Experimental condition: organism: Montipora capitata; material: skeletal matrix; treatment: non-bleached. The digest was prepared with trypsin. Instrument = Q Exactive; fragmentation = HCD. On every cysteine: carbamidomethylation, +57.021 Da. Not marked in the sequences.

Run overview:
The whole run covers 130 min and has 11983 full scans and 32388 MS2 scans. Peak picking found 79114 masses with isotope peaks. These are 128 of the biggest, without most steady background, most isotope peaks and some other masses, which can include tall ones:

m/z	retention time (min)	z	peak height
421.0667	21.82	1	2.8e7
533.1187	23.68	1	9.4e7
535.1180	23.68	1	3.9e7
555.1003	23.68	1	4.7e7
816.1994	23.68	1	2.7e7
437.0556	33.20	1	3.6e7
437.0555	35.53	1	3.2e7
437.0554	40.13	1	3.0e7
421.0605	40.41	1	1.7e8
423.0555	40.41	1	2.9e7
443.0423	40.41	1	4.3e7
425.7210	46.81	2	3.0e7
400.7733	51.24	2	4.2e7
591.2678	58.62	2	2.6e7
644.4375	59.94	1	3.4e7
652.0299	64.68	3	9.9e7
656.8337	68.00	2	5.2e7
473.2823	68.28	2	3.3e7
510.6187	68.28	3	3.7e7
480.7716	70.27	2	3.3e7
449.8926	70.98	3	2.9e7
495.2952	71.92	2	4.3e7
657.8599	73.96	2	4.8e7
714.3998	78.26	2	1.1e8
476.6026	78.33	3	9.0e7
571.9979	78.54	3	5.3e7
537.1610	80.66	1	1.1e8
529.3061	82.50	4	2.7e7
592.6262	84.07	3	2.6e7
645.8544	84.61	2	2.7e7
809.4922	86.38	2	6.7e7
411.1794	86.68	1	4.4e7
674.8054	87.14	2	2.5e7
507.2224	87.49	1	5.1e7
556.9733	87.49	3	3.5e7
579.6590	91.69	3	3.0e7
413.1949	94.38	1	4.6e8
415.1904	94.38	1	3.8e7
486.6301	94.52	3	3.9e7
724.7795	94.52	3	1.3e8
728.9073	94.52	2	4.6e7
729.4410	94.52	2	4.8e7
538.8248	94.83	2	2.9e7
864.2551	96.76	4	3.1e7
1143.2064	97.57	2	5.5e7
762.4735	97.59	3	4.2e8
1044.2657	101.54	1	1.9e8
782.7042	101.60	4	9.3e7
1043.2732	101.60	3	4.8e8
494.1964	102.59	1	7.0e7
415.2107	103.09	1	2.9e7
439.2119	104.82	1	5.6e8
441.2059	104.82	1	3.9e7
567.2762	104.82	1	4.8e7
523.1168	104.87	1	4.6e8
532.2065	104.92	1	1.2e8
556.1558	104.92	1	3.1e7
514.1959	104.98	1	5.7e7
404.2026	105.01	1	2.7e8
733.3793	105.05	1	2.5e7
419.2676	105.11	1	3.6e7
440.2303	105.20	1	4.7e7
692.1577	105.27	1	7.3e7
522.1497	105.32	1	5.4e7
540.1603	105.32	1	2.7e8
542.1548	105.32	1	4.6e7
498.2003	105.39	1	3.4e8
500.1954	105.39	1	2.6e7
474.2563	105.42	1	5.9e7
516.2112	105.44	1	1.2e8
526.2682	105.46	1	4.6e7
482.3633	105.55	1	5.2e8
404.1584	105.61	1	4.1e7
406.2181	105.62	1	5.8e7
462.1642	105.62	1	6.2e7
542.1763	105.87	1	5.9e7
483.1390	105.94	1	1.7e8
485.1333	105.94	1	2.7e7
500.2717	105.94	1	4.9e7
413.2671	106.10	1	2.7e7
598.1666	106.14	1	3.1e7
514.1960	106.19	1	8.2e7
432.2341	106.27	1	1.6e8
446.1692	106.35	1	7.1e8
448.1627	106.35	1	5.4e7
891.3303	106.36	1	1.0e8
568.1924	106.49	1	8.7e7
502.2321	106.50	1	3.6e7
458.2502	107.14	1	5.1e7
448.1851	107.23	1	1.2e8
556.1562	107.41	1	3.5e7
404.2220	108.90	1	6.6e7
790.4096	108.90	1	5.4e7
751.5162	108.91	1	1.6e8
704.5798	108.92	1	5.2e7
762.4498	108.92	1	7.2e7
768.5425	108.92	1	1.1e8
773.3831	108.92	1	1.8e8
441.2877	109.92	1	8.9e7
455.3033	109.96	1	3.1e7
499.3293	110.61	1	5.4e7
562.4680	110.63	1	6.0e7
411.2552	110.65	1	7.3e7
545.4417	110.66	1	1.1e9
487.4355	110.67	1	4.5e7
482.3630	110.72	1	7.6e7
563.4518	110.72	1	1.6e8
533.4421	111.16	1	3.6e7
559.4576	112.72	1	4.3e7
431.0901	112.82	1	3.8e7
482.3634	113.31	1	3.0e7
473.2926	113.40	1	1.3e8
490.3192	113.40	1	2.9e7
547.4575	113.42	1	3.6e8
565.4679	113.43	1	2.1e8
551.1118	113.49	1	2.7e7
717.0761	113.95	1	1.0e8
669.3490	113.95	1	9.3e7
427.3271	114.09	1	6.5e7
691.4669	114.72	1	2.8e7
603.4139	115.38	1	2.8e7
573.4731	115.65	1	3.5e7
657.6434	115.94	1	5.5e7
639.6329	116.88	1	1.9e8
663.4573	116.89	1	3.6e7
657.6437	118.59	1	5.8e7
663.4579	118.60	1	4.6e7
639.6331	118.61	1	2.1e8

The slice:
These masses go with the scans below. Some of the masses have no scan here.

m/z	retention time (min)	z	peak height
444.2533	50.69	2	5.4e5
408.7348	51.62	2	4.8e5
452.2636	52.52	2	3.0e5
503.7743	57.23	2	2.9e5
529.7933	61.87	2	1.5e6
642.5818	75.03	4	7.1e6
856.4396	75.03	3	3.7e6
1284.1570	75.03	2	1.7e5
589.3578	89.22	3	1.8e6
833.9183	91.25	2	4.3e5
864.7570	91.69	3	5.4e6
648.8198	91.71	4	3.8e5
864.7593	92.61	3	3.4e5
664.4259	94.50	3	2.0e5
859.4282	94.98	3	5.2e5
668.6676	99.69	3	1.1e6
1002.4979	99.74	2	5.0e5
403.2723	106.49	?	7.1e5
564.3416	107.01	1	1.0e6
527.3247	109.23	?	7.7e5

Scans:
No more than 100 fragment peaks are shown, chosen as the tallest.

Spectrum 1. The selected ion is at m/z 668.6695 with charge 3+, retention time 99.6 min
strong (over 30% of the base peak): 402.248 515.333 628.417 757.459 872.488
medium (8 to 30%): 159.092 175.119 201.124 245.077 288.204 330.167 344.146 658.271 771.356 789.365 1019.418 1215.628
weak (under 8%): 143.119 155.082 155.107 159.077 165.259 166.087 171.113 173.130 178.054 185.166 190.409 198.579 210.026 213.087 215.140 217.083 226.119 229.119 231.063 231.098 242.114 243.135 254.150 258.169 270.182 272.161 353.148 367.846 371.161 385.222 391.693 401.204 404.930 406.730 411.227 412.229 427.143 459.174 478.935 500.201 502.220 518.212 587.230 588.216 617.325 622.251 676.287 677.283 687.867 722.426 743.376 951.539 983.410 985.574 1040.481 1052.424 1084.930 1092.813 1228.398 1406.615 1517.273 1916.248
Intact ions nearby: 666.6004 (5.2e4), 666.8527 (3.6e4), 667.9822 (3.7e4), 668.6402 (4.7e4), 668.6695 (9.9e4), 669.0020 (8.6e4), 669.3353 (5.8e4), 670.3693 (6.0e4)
Ions assigned: y1 = 175.119, y2 = 288.204, y3 = 402.248, y4 = 515.333, y4^2 = 258.169, y5 = 628.417, y6 = 757.459, y7 = 872.488, y8 = 985.574, y10 = 1215.628, b2 = 159.077, b5 = 518.212, b7 = 676.287, b8 = 789.365, b10 = 1019.418, y3-17 = 385.222, b3-18 = 242.114, b4-18 = 371.161, b5-18 = 500.201, b6-18 = 587.230, b7-18 = 658.271, b8-18 = 771.356, internal ID-28 = 201.124, internal TE-18 = 213.087, internal EI-28 = 215.140, internal ES = 217.083, internal ID = 229.119, internal DD = 231.063, internal TE = 231.098, internal EI = 243.135, internal DE = 245.077, internal SAI-18 = 254.150, internal SAI = 272.161, internal IDD = 344.146, internal ESAI = 401.204, internal DDLD = 459.174
Candidates, best first:
1. GTTEESAIDDLDEILNIR - 0.99

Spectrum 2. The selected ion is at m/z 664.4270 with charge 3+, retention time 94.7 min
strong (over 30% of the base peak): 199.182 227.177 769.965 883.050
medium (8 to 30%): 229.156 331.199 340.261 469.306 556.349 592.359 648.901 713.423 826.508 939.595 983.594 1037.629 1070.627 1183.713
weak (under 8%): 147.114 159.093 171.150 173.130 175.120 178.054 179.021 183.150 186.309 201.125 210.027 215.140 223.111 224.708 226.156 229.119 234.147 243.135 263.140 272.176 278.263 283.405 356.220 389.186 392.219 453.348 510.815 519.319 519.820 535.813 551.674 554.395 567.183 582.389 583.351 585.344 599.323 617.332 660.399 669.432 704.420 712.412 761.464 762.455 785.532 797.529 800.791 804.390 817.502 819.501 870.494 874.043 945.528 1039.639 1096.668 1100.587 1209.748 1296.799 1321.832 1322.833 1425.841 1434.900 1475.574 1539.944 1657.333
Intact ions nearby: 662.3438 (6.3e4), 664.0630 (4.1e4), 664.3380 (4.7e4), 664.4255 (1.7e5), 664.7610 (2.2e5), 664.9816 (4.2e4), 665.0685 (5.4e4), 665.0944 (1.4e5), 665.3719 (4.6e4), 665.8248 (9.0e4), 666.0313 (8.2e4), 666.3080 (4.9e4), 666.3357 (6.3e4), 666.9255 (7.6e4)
Ions assigned: y1 = 147.114, y2 = 234.147, y3 = 331.199, y5 = 556.349, y6 = 669.432, y7 = 797.529, y9 = 983.594, y10 = 1070.627, y10^2 = 535.813, y11 = 1183.713, y11^2 = 592.359, y12 = 1296.799, y12^2 = 648.901, y13 = 1425.841, y13^2 = 713.423, y14^2 = 769.965, y15^2 = 826.508, y16^2 = 883.050, y17^2 = 939.595, b2 = 227.177, b3 = 340.261, b4 = 453.348, b12 = 1322.833, y11-18^2 = 583.351, y13-18^2 = 704.420, y15-18^2 = 817.502, y16-18^2 = 874.043, a2 = 199.182, internal LS-28 = 173.130, internal LS = 201.125, internal LE-28 = 215.140, internal PK = 226.156, internal LE = 243.135, internal LLE = 356.220, internal LLLE = 469.306
Candidates, best first:
1. LILLLEILSGEKLPKPSK - 0.99

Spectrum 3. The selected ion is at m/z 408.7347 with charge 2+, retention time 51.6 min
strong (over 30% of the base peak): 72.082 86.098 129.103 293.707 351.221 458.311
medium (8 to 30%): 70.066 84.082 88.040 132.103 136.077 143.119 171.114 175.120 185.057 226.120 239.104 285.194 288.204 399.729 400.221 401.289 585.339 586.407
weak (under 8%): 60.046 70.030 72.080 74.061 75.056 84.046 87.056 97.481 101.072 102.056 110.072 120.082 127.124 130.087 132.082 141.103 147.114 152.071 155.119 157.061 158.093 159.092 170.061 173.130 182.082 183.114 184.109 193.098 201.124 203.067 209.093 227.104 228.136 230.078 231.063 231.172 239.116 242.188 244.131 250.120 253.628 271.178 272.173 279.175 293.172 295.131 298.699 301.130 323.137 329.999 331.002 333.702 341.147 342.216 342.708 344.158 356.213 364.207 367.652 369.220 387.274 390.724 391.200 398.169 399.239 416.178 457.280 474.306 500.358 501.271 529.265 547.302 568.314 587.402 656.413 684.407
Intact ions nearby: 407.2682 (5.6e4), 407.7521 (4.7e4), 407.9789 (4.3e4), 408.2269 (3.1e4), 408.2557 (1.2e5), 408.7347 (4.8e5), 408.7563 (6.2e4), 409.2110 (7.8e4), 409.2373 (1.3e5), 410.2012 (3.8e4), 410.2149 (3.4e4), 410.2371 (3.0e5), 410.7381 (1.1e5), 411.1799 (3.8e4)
Ions assigned: y1 = 175.120, y2 = 288.204, y3 = 401.289, y4 = 458.311, y5 = 586.407, y5^2 = 293.707, y6^2 = 351.221, b2 = 231.063, b4 = 416.178, b5 = 529.265, y1-17 = 158.093, y2-17 = 271.178, y5-17^2 = 285.194, y6-17 = 684.407, y6-18^2 = 342.216, y6-17^2 = 342.708, b3-18 = 341.147, b4-18 = 398.169, a1 = 88.040, a2 = 203.067, a5 = 501.271, precursor-18^2 = 399.729, precursor-17^2 = 400.221, internal GI-28 = 143.119, internal GI = 171.114, internal DK = 244.131, immonium K-17 = 84.082, immonium L/I = 86.098
Candidates, best first:
1. DDKGILR - 0.99

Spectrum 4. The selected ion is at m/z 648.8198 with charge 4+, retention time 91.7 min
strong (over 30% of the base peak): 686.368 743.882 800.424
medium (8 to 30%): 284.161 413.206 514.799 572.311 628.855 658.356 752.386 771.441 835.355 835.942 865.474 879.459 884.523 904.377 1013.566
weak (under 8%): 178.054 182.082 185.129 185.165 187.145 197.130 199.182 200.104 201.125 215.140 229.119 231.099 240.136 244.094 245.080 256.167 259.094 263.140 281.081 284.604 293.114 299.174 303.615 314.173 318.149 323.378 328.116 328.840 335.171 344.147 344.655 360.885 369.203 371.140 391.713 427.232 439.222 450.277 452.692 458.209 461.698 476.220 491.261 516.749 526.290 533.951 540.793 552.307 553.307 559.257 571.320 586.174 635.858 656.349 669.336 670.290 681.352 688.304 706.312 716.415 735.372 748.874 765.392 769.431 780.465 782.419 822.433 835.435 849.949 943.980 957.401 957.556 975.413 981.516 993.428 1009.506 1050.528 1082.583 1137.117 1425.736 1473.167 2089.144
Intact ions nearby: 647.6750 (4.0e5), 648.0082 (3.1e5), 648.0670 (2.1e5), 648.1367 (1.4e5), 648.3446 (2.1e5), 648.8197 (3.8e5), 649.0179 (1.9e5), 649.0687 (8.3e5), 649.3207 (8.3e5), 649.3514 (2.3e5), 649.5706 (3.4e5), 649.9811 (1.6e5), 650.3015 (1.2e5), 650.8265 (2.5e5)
Ions assigned: y7^2 = 450.277, y8^2 = 514.799, y9^2 = 572.311, y10^2 = 628.855, y11^2 = 686.368, y12^2 = 743.882, y13^2 = 800.424, y13^3 = 533.951, y14^2 = 835.942, y15^2 = 879.459, y16^2 = 943.980, b3 = 318.149, b5 = 476.220, b7 = 706.312, b8 = 835.355, b10 = 993.428, y5-17 = 656.349, y6-17 = 769.431, y12-17^2 = 735.372, b5-18 = 458.209, b6-18 = 559.257, b7-18 = 688.304, b9-18 = 904.377, b10-18 = 975.413, internal AI = 185.129, internal ID-28 = 201.125, internal ID = 229.119, internal TE = 231.099, internal DE = 245.080, internal EE = 259.094, internal IDD = 344.147
Candidates, best first:
1. AVM(+15.99)GTTEESAIDDLDEILNIRDR - 0.99

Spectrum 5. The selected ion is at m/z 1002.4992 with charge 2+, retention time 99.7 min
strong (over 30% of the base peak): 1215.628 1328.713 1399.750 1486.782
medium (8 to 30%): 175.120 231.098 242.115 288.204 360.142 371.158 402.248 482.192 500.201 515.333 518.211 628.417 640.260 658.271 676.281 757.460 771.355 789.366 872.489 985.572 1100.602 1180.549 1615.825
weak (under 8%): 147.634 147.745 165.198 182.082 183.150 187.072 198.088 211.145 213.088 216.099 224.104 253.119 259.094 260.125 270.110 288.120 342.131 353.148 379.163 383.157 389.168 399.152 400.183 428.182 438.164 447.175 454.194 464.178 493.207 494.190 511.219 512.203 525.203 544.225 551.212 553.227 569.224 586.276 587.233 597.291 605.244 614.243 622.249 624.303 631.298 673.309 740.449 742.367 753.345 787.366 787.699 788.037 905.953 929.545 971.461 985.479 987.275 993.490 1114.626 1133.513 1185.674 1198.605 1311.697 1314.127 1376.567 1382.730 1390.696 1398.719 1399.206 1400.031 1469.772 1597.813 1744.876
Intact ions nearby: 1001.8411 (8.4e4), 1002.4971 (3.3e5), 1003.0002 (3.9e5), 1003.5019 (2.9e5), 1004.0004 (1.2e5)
The same neutral mass as scan 1, at another charge and at about the same time. Shared peaks include that scan's y2, y3, y4, y5, y6, y7, y8 and y10.
Ions assigned: y1 = 175.120, y2 = 288.204, y3 = 402.248, y4 = 515.333, y5 = 628.417, y6 = 757.460, y7 = 872.489, y8 = 985.572, y9 = 1100.602, y10 = 1215.628, y11 = 1328.713, y12 = 1399.750, y13 = 1486.782, y14 = 1615.825, y15 = 1744.876, b3 = 260.125, b4 = 389.168, b5 = 518.211, b6 = 605.244, b7 = 676.281, b8 = 789.366, b13 = 1376.567, y10-17 = 1198.605, y11-17 = 1311.697, y12-17 = 1382.730, y14-18 = 1597.813, b3-18 = 242.115, b4-18 = 371.158, b5-18 = 500.201, b6-18 = 587.233, b7-18 = 658.271, b8-18 = 771.355, precursor-18^2 = 993.490, internal TE-18 = 213.088, internal TE = 231.098, internal EE = 259.094, internal ESA-18 = 270.110, internal ESA = 288.120, internal TEE-18 = 342.131, internal TEE = 360.142, internal TEES = 447.175
Candidates, best first:
1. GTTEESAIDDLDEILNIR - 0.99

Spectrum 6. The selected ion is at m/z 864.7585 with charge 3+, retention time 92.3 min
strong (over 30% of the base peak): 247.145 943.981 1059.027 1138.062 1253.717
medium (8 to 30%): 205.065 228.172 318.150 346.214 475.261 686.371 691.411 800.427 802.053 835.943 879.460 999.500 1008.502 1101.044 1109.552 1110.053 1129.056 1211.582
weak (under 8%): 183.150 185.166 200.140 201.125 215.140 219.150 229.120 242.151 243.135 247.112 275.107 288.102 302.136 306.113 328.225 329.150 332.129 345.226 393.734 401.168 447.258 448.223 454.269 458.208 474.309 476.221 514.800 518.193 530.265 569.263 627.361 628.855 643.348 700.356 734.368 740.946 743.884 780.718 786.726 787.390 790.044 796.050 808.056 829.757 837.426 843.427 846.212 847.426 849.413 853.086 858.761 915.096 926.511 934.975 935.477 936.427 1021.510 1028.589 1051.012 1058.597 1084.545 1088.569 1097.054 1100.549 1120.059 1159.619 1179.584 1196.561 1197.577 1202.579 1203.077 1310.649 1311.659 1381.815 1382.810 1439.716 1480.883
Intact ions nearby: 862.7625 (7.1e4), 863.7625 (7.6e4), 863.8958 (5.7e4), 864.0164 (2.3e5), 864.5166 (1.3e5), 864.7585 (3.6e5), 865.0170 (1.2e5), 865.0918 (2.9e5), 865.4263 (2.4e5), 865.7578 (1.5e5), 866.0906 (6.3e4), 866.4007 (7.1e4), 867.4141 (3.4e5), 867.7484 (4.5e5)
The same neutral mass as scan 4, at another charge. Recurring here: that scan's y8^2, y10^2, y11^2, y12^2, y13^2, y14^2, y15^2 and y16^2.
Ions assigned: y6^2 = 393.734, y8 = 1028.589, y8^2 = 514.800, y10^2 = 628.855, y11^2 = 686.371, y12^2 = 743.884, y13^2 = 800.427, y14^2 = 835.943, y15^2 = 879.460, y16^2 = 943.981, y17^2 = 1008.502, y18^2 = 1059.027, y19^2 = 1109.552, y20^2 = 1138.062, y21^2 = 1211.582, y21^3 = 808.056, b3 = 318.150, b5 = 476.221, y16-18^2 = 934.975, y16-17^2 = 935.477, y17-18^2 = 999.500, y19-18^2 = 1100.549, y19-17^2 = 1101.044, y20-18^2 = 1129.056, y21-64^2 = 1179.584, y21-18^2 = 1202.579, y21-17^2 = 1203.077, b5-18 = 458.208, a5 = 448.223, precursor-64^3 = 843.427, precursor-18^3 = 858.761, internal ID-28 = 201.125, internal M(+15.99)G = 205.065, internal EI-28 = 215.140, internal ID = 229.120, internal EI = 243.135, internal VM(+15.99) = 247.112, internal M(+15.99)GT-18 = 288.102, internal M(+15.99)GT = 306.113, y19^2+i = 1110.053
Candidates, best first:
1. AVM(+15.99)GTTEESAIDDLDEILNIRDR - 0.99

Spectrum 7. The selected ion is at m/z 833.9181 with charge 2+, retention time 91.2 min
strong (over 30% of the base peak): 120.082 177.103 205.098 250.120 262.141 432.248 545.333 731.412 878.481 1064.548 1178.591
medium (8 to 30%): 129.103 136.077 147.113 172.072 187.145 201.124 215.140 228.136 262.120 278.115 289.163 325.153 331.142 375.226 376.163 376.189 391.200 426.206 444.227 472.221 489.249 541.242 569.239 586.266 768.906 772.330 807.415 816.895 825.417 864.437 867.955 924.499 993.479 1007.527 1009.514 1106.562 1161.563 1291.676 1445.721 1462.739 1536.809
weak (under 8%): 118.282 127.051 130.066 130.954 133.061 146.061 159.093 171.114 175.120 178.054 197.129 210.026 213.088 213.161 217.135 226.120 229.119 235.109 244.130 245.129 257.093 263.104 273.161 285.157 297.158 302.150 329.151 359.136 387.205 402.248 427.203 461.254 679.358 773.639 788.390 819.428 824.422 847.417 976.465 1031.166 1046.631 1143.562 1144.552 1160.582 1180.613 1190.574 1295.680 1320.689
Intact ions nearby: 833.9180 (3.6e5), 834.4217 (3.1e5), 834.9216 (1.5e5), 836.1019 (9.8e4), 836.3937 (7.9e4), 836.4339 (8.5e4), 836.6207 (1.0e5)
Ions assigned: y1 = 147.113, y2 = 262.141, y3 = 375.226, y4 = 432.248, y5 = 545.333, y6 = 731.412, y7 = 878.481, y8 = 1007.527, y9 = 1064.548, y10 = 1178.591, y11 = 1291.676, y13 = 1462.739, b2 = 205.098, b3 = 262.120, b4 = 376.163, b5 = 489.249, y1-18 = 129.103, y2-18 = 244.130, y10-18 = 1160.582, y10-17 = 1161.563, y13-17 = 1445.721, b4-17 = 359.136, b5-17 = 472.221, b6-17 = 586.266, b8-17 = 772.330, a2 = 177.103, a5 = 461.254, internal LG = 171.114, internal GN = 172.072, internal LD-28 = 201.124, internal NL = 228.136, internal LD = 229.119, internal GNL = 285.157, immonium F = 120.082, immonium W = 159.093
Candidates, best first:
1. GFGNLNGEFWLGLDK - 0.50
2. GFGNLNGEFWIGLDK - 0.50

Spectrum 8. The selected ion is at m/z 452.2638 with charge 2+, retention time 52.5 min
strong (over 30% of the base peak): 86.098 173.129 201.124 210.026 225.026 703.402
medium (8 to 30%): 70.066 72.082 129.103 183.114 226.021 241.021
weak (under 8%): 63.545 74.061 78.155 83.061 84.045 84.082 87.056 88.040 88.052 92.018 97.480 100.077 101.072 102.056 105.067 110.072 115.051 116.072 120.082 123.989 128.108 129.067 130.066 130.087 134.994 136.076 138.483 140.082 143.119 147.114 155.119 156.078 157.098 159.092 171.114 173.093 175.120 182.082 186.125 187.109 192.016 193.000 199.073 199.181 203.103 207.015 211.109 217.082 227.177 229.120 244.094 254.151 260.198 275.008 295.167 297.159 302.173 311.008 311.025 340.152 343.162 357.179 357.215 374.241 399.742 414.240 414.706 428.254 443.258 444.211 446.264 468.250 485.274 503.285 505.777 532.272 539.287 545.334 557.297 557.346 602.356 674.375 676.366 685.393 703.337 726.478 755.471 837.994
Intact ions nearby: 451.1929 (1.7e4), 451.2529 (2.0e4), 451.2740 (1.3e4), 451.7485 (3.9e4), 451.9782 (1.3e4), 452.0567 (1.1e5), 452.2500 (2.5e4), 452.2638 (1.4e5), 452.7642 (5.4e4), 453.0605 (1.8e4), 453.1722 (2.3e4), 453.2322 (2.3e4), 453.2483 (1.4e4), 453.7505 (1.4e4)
Ions assigned: y1 = 147.114, y2 = 260.198, y3 = 374.241, y4 = 503.285, y5 = 602.356, y6 = 703.402, b2 = 201.124, b3 = 302.173, y1-18 = 129.103, y1-17 = 130.087, y3-17 = 357.215, y4-18 = 485.274, y6-18 = 685.393, y7-18^2 = 399.742, b2-18 = 183.114, a2 = 173.129, precursor-18^2 = 443.258, internal VE-18 = 211.109, internal VE = 229.120, internal EN = 244.094, internal VEN = 343.162, internal ENL = 357.179, internal TVEN = 444.211, immonium V = 72.082, immonium T = 74.061, immonium E-18 = 84.045, immonium K-17 = 84.082, immonium L/I = 86.098, immonium N = 87.056, immonium E = 102.056
Candidates, best first:
1. SITVENLK - 0.95

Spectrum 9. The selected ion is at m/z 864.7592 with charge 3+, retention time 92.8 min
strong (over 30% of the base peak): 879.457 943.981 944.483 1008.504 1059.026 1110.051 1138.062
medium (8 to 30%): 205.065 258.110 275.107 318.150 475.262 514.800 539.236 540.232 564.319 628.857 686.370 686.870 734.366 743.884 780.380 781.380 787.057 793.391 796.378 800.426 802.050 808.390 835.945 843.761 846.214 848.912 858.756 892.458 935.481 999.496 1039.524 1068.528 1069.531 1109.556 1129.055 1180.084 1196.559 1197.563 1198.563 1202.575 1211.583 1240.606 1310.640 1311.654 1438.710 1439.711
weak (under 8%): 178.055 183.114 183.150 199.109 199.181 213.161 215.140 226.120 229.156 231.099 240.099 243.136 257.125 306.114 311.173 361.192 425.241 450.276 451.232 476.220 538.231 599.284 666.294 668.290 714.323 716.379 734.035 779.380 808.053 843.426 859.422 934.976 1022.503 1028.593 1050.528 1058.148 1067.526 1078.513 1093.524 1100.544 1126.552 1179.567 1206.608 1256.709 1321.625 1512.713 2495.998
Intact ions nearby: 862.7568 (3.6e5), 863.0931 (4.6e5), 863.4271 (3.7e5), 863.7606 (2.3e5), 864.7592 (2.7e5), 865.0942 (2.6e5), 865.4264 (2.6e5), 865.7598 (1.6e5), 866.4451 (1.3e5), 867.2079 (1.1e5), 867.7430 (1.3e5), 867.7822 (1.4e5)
The same precursor as scan 6 and at about the same time. The peaks in common include scan 6's y15^2, y16^2, y17^2, y18^2, y19^2, y20^2, y21^2 and y21^3.
Ions assigned: y7^2 = 450.276, y8 = 1028.593, y8^2 = 514.800, y10 = 1256.709, y10^2 = 628.857, y11^2 = 686.370, y12^2 = 743.884, y13^2 = 800.426, y14^2 = 835.945, y15^2 = 879.457, y16^2 = 943.981, y17^2 = 1008.504, y18^2 = 1059.026, y19^2 = 1109.556, y20^2 = 1138.062, y21^2 = 1211.583, y21^3 = 808.053, b3 = 318.150, b5 = 476.220, y16-18^2 = 934.976, y17-18^2 = 999.496, y19-18^2 = 1100.544, y20-18^2 = 1129.055, y21-18^2 = 1202.575, b4-64 = 311.173, precursor-64^3 = 843.426, precursor-18^3 = 858.756, internal M(+15.99)G = 205.065, internal EI-28 = 215.140, internal TE = 231.099, internal EI = 243.136, internal M(+15.99)GT = 306.114, y11^2+i = 686.870, y21^3+i = 808.390, precursor-64^3+i = 843.761, y16-18^2+i = 935.481, y16^2+i = 944.483, y19^2+i = 1110.051
Candidates, best first:
1. AVM(+15.99)GTTEESAIDDLDEILNIRDR - 0.99

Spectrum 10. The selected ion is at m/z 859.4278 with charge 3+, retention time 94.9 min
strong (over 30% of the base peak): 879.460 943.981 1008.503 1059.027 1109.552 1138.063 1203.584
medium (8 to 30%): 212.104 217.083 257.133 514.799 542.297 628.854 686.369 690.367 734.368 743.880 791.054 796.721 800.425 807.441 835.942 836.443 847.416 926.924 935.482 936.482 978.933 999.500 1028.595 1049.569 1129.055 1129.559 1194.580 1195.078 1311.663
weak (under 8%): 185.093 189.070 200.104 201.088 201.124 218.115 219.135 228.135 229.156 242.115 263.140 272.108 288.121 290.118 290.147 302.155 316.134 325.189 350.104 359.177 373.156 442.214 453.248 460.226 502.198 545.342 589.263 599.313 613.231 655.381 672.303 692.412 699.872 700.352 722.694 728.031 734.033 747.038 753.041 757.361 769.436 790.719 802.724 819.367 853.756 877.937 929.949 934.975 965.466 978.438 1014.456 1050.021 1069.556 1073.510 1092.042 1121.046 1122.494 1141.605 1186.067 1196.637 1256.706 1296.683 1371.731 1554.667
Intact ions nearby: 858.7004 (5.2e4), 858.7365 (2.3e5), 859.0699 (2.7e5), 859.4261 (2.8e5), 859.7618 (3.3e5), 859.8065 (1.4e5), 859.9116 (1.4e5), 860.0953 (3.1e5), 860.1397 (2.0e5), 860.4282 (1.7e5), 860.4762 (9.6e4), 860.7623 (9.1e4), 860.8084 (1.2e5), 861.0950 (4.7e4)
Against scan 4, the neutral mass is about 15.99 Da lighter. The peaks in common include that scan's y8^2, y10^2, y11^2, y12^2, y13^2, y14^2, y15^2 and y16^2. Moved by the same mass: scan 4's b3 to 302.155, b5 to 460.226, b8 to 819.367.
Ions assigned: y2 = 290.147, y8 = 1028.595, y8^2 = 514.799, y10 = 1256.706, y10^2 = 628.854, y11 = 1371.731, y11^2 = 686.369, y12^2 = 743.880, y13^2 = 800.425, y14^2 = 835.942, y15^2 = 879.460, y16^2 = 943.981, y17^2 = 1008.503, y18^2 = 1059.027, y19^2 = 1109.552, y20^2 = 1138.063, y21^2 = 1203.584, y21^3 = 802.724, b3 = 302.155, b4 = 359.177, b5 = 460.226, b8 = 819.367, y6-17 = 769.436, y16-18^2 = 934.975, y17-18^2 = 999.500, y18-18^2 = 1050.021, y20-18^2 = 1129.055, y20-17^2 = 1129.559, y21-18^2 = 1194.580, y21-17^2 = 1195.078, b5-18 = 442.214, b7-18 = 672.303, precursor-17^3 = 853.756, internal MG = 189.070, internal ES = 217.083, internal LN = 228.135, internal MGT-18 = 272.108, internal ESA = 288.121, internal MGT = 290.118, y14^2+i = 836.443, y16-18^2+i = 935.482
Candidates, best first:
1. AVMGTTEESAIDDLDEILNIRDR - 0.99

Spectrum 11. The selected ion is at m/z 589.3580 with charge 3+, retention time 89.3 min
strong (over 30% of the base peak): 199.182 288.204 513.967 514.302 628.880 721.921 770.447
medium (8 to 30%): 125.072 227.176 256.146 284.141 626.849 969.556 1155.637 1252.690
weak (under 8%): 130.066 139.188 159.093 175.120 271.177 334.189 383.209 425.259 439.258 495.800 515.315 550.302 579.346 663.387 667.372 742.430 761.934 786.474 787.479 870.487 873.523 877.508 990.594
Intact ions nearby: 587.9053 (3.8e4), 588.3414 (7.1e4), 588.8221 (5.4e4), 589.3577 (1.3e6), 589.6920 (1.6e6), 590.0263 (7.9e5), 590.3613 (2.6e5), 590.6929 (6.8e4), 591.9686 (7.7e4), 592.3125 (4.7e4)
Ions assigned: y1 = 175.120, y2 = 288.204, y4 = 550.302, y5 = 663.387, y7 = 873.523, y8^2 = 515.315, y9^2 = 579.346, y10^2 = 628.880, y11^2 = 721.921, y12^2 = 770.447, y12^3 = 513.967, b2 = 227.176, b8 = 990.594, b8^2 = 495.800, y2-17 = 271.177, y12-17^2 = 761.934, a2 = 199.182, internal PW-28 = 256.146, internal PW = 284.141, internal PWV = 383.209, internal PWVQR = 667.372, immonium W = 159.093, y12^3+i = 514.302
Candidates, best first:
1. LIPWVQRPIIFDIR - 0.99

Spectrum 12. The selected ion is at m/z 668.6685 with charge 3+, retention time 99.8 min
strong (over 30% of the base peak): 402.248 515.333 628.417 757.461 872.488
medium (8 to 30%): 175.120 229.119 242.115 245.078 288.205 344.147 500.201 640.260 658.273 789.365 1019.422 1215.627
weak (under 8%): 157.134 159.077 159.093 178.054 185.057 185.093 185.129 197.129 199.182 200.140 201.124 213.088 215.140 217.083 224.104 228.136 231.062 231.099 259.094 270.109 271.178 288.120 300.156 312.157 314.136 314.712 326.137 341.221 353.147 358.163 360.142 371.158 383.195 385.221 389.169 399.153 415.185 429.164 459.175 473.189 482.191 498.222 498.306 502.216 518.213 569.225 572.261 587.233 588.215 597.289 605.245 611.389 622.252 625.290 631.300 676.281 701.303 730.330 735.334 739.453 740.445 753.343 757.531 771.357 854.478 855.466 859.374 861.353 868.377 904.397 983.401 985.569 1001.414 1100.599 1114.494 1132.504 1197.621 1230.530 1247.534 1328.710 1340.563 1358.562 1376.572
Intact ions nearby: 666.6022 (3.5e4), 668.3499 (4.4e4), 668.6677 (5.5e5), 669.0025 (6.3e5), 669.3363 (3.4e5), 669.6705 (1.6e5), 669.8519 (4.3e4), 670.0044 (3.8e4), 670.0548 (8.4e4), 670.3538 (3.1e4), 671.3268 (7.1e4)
The same neutral mass as scan 5, at another charge and at about the same time. Shared peaks include that scan's y4, y5, y6, y7, y8, y9, y10 and y11.
Ions assigned: y1 = 175.120, y2 = 288.205, y3 = 402.248, y4 = 515.333, y5 = 628.417, y5^2 = 314.712, y6 = 757.461, y7 = 872.488, y8 = 985.569, y9 = 1100.599, y10 = 1215.627, y11 = 1328.710, b2 = 159.077, b4 = 389.169, b5 = 518.213, b6 = 605.245, b7 = 676.281, b8 = 789.365, b9 = 904.397, b10 = 1019.422, b11 = 1132.504, b12 = 1247.534, b13 = 1376.572, y2-17 = 271.178, y3-17 = 385.221, y4-17 = 498.306, y5-17 = 611.389, y6-18 = 739.453, y7-18 = 854.478, y7-17 = 855.466, y10-18 = 1197.621, b3-18 = 242.115, b4-18 = 371.158, b5-18 = 500.201, b6-18 = 587.233, b7-18 = 658.273, b8-18 = 771.357, b10-18 = 1001.414, b11-18 = 1114.494, b13-18 = 1358.562, internal AI-28 = 157.134, internal AI = 185.129, internal LN-28 = 200.140, internal ID-28 = 201.124, internal TE-18 = 213.088, internal ES = 217.083, internal LN = 228.136, internal ID = 229.119, internal DD = 231.062, internal TE = 231.099, internal DE = 245.078, internal EE = 259.094, internal ESA-18 = 270.109, internal ESA = 288.120, internal AID = 300.156, internal ILN = 341.221, internal IDD = 344.147, internal LDE = 358.163, internal TEE = 360.142, internal AIDD = 415.185, internal DDLD = 459.175, internal DLDE = 473.189
Candidates, best first:
1. GTTEESAIDDLDEILNIR - 0.99

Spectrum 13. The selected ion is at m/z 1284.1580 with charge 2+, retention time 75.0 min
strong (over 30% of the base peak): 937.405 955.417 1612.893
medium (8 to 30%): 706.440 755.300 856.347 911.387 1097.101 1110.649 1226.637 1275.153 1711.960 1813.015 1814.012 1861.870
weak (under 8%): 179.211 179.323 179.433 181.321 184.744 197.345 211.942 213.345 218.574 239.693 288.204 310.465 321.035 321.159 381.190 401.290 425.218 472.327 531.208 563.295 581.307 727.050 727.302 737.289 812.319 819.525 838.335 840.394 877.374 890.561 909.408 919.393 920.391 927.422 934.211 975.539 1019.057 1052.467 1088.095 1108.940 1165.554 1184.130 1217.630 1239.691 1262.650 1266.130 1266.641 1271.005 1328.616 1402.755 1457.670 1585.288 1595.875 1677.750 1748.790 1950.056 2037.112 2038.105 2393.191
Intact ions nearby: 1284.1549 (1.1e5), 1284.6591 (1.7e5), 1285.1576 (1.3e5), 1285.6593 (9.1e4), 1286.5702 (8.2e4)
Ions assigned: y2 = 288.204, y3 = 401.290, y4 = 472.327, y6 = 706.440, y7 = 819.525, y8 = 890.561, y10 = 1110.649, y11 = 1239.691, y12 = 1402.755, y14 = 1612.893, y15 = 1711.960, y16 = 1813.015, y17 = 1950.056, y17^2 = 975.539, y18 = 2037.112, y18^2 = 1019.057, y20^2 = 1097.101, y23^2 = 1226.637, b6 = 531.208, b8 = 755.300, b9 = 856.347, b10 = 955.417, b11 = 1052.467, b12 = 1165.554, b13 = 1328.616, b14 = 1457.670, b16 = 1677.750, b17 = 1748.790, b18 = 1861.870, b23 = 2393.191, y14-17 = 1595.875, y20-18^2 = 1088.095, y23-18^2 = 1217.630, b8-18 = 737.289, b9-18 = 838.335, b10-18 = 937.405, a8 = 727.302, a10 = 927.422, precursor-18^2 = 1275.153, internal GVSH = 381.190, internal VSHT = 425.218, y16+i = 1814.012, y18+i = 2038.105
Candidates, best first:
1. DSGDGVSHTVPIYEGYALPHAILR - 0.99

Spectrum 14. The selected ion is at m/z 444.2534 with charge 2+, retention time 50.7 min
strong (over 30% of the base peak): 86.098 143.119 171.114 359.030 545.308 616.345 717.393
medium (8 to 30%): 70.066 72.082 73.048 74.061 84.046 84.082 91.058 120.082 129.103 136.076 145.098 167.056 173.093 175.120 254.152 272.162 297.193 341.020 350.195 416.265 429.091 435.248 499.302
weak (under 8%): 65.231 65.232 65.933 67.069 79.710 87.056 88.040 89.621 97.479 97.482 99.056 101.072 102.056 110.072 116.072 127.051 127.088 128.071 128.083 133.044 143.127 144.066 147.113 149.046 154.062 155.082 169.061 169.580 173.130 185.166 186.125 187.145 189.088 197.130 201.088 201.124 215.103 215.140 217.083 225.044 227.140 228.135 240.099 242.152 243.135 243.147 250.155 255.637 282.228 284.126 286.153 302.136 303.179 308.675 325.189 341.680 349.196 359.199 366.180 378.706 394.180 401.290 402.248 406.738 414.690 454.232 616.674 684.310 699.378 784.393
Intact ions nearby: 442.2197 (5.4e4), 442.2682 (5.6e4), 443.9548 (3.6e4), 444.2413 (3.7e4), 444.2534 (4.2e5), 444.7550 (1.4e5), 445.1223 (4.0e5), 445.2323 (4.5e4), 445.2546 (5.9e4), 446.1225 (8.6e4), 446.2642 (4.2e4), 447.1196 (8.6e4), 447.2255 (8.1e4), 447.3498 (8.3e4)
Ions assigned: y1 = 175.120, y2 = 303.179, y3 = 416.265, y4 = 545.308, y5 = 616.345, y5^2 = 308.675, y6 = 717.393, y6^2 = 359.199, b2 = 171.114, b3 = 272.162, y2-17 = 286.153, y6-18 = 699.378, y6-18^2 = 350.195, y7-18^2 = 406.738, b3-18 = 254.152, b4-18 = 325.189, b5-18 = 454.232, a2 = 143.119, precursor-18^2 = 435.248, internal TA-28 = 145.098, internal TA-18 = 155.082, internal TA = 173.093, internal LT-28 = 187.145, internal LT-18 = 197.130, internal AE = 201.088, internal LT = 215.140, internal LQ = 242.152, internal EL = 243.135, internal TAE-18 = 284.126, internal TAE = 302.136, immonium T = 74.061, immonium E-18 = 84.046, immonium L/I = 86.098, immonium Q = 101.072, immonium E = 102.056
Candidates, best first:
1. GLTAELQR - 0.99

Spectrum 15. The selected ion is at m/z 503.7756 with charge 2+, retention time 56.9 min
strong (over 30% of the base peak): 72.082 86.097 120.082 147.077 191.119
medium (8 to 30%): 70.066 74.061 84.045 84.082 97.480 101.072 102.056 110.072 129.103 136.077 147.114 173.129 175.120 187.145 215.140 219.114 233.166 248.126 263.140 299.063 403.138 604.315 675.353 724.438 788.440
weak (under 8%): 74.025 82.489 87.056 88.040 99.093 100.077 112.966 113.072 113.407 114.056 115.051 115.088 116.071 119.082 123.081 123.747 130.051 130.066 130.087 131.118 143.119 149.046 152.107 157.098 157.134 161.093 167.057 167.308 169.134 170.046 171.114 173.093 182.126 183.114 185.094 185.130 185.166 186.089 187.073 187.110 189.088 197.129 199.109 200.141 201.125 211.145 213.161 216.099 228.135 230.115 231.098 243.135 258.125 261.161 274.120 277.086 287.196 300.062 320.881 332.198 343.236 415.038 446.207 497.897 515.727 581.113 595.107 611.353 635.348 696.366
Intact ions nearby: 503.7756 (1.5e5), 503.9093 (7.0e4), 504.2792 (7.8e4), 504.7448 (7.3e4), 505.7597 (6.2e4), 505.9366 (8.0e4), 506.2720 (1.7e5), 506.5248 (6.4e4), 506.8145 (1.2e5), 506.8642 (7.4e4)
Ions assigned: y1 = 147.114, y3 = 343.236, y5 = 604.315, y6 = 675.353, y7 = 788.440, b2 = 219.114, b3 = 332.198, y1-18 = 129.103, y1-17 = 130.087, y6-64 = 611.353, y7-64 = 724.438, a2 = 191.119, internal LANM(+15.99) = 446.207, immonium P = 70.066, immonium V = 72.082, immonium K-17 = 84.082, immonium L/I = 86.097, immonium N = 87.056, immonium F = 120.082
Candidates, best first:
1. AFLANM(+15.99)PVK - 0.98

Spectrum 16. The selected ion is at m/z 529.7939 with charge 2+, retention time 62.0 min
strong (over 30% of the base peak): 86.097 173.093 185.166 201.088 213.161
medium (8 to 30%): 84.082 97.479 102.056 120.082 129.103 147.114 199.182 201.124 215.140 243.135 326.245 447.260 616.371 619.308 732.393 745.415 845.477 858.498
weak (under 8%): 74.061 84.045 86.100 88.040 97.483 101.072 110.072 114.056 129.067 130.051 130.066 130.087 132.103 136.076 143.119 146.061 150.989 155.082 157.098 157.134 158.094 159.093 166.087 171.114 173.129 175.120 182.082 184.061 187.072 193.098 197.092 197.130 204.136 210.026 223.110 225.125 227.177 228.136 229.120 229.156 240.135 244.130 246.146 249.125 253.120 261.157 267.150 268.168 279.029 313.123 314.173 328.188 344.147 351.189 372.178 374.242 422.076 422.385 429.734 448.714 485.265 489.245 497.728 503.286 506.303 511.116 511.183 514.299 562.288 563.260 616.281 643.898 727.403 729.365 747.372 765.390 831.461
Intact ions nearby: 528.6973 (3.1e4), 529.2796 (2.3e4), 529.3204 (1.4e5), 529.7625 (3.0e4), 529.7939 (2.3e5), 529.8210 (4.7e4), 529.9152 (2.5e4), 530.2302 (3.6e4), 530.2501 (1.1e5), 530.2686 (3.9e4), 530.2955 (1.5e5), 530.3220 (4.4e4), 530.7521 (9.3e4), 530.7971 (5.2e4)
Ions assigned: y1 = 147.114, y2 = 261.157, y3 = 374.242, y4 = 503.286, y5 = 616.371, y6 = 745.415, y7 = 858.498, b2 = 201.088, b3 = 314.173, y1-18 = 129.103, y1-17 = 130.087, y2-17 = 244.130, y6-18 = 727.403, y8-18^2 = 485.265, a2 = 173.093, internal ELE = 372.178, immonium E-18 = 84.045, immonium K-17 = 84.082, immonium L/I = 86.097, immonium E = 102.056
Candidates, best first:
1. AELELEINK - 0.99

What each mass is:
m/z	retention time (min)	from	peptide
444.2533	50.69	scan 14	GLTAELQR
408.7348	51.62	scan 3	DDKGILR
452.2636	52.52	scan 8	SITVENLK
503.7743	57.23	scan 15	AFLANM(+15.99)PVK
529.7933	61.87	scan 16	AELELEINK
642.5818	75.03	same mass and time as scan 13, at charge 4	DSGDGVSHTVPIYEGYALPHAILR
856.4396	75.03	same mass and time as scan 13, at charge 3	DSGDGVSHTVPIYEGYALPHAILR
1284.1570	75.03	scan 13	DSGDGVSHTVPIYEGYALPHAILR
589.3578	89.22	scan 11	LIPWVQRPIIFDIR
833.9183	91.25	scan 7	GFGNLNGEFWLGLDK (I or L uncertain)
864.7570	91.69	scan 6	AVM(+15.99)GTTEESAIDDLDEILNIRDR
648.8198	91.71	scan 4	AVM(+15.99)GTTEESAIDDLDEILNIRDR
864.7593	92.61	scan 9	AVM(+15.99)GTTEESAIDDLDEILNIRDR
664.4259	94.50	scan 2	LILLLEILSGEKLPKPSK
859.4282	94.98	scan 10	AVMGTTEESAIDDLDEILNIRDR
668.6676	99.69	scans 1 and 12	GTTEESAIDDLDEILNIR
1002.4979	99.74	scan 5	GTTEESAIDDLDEILNIR
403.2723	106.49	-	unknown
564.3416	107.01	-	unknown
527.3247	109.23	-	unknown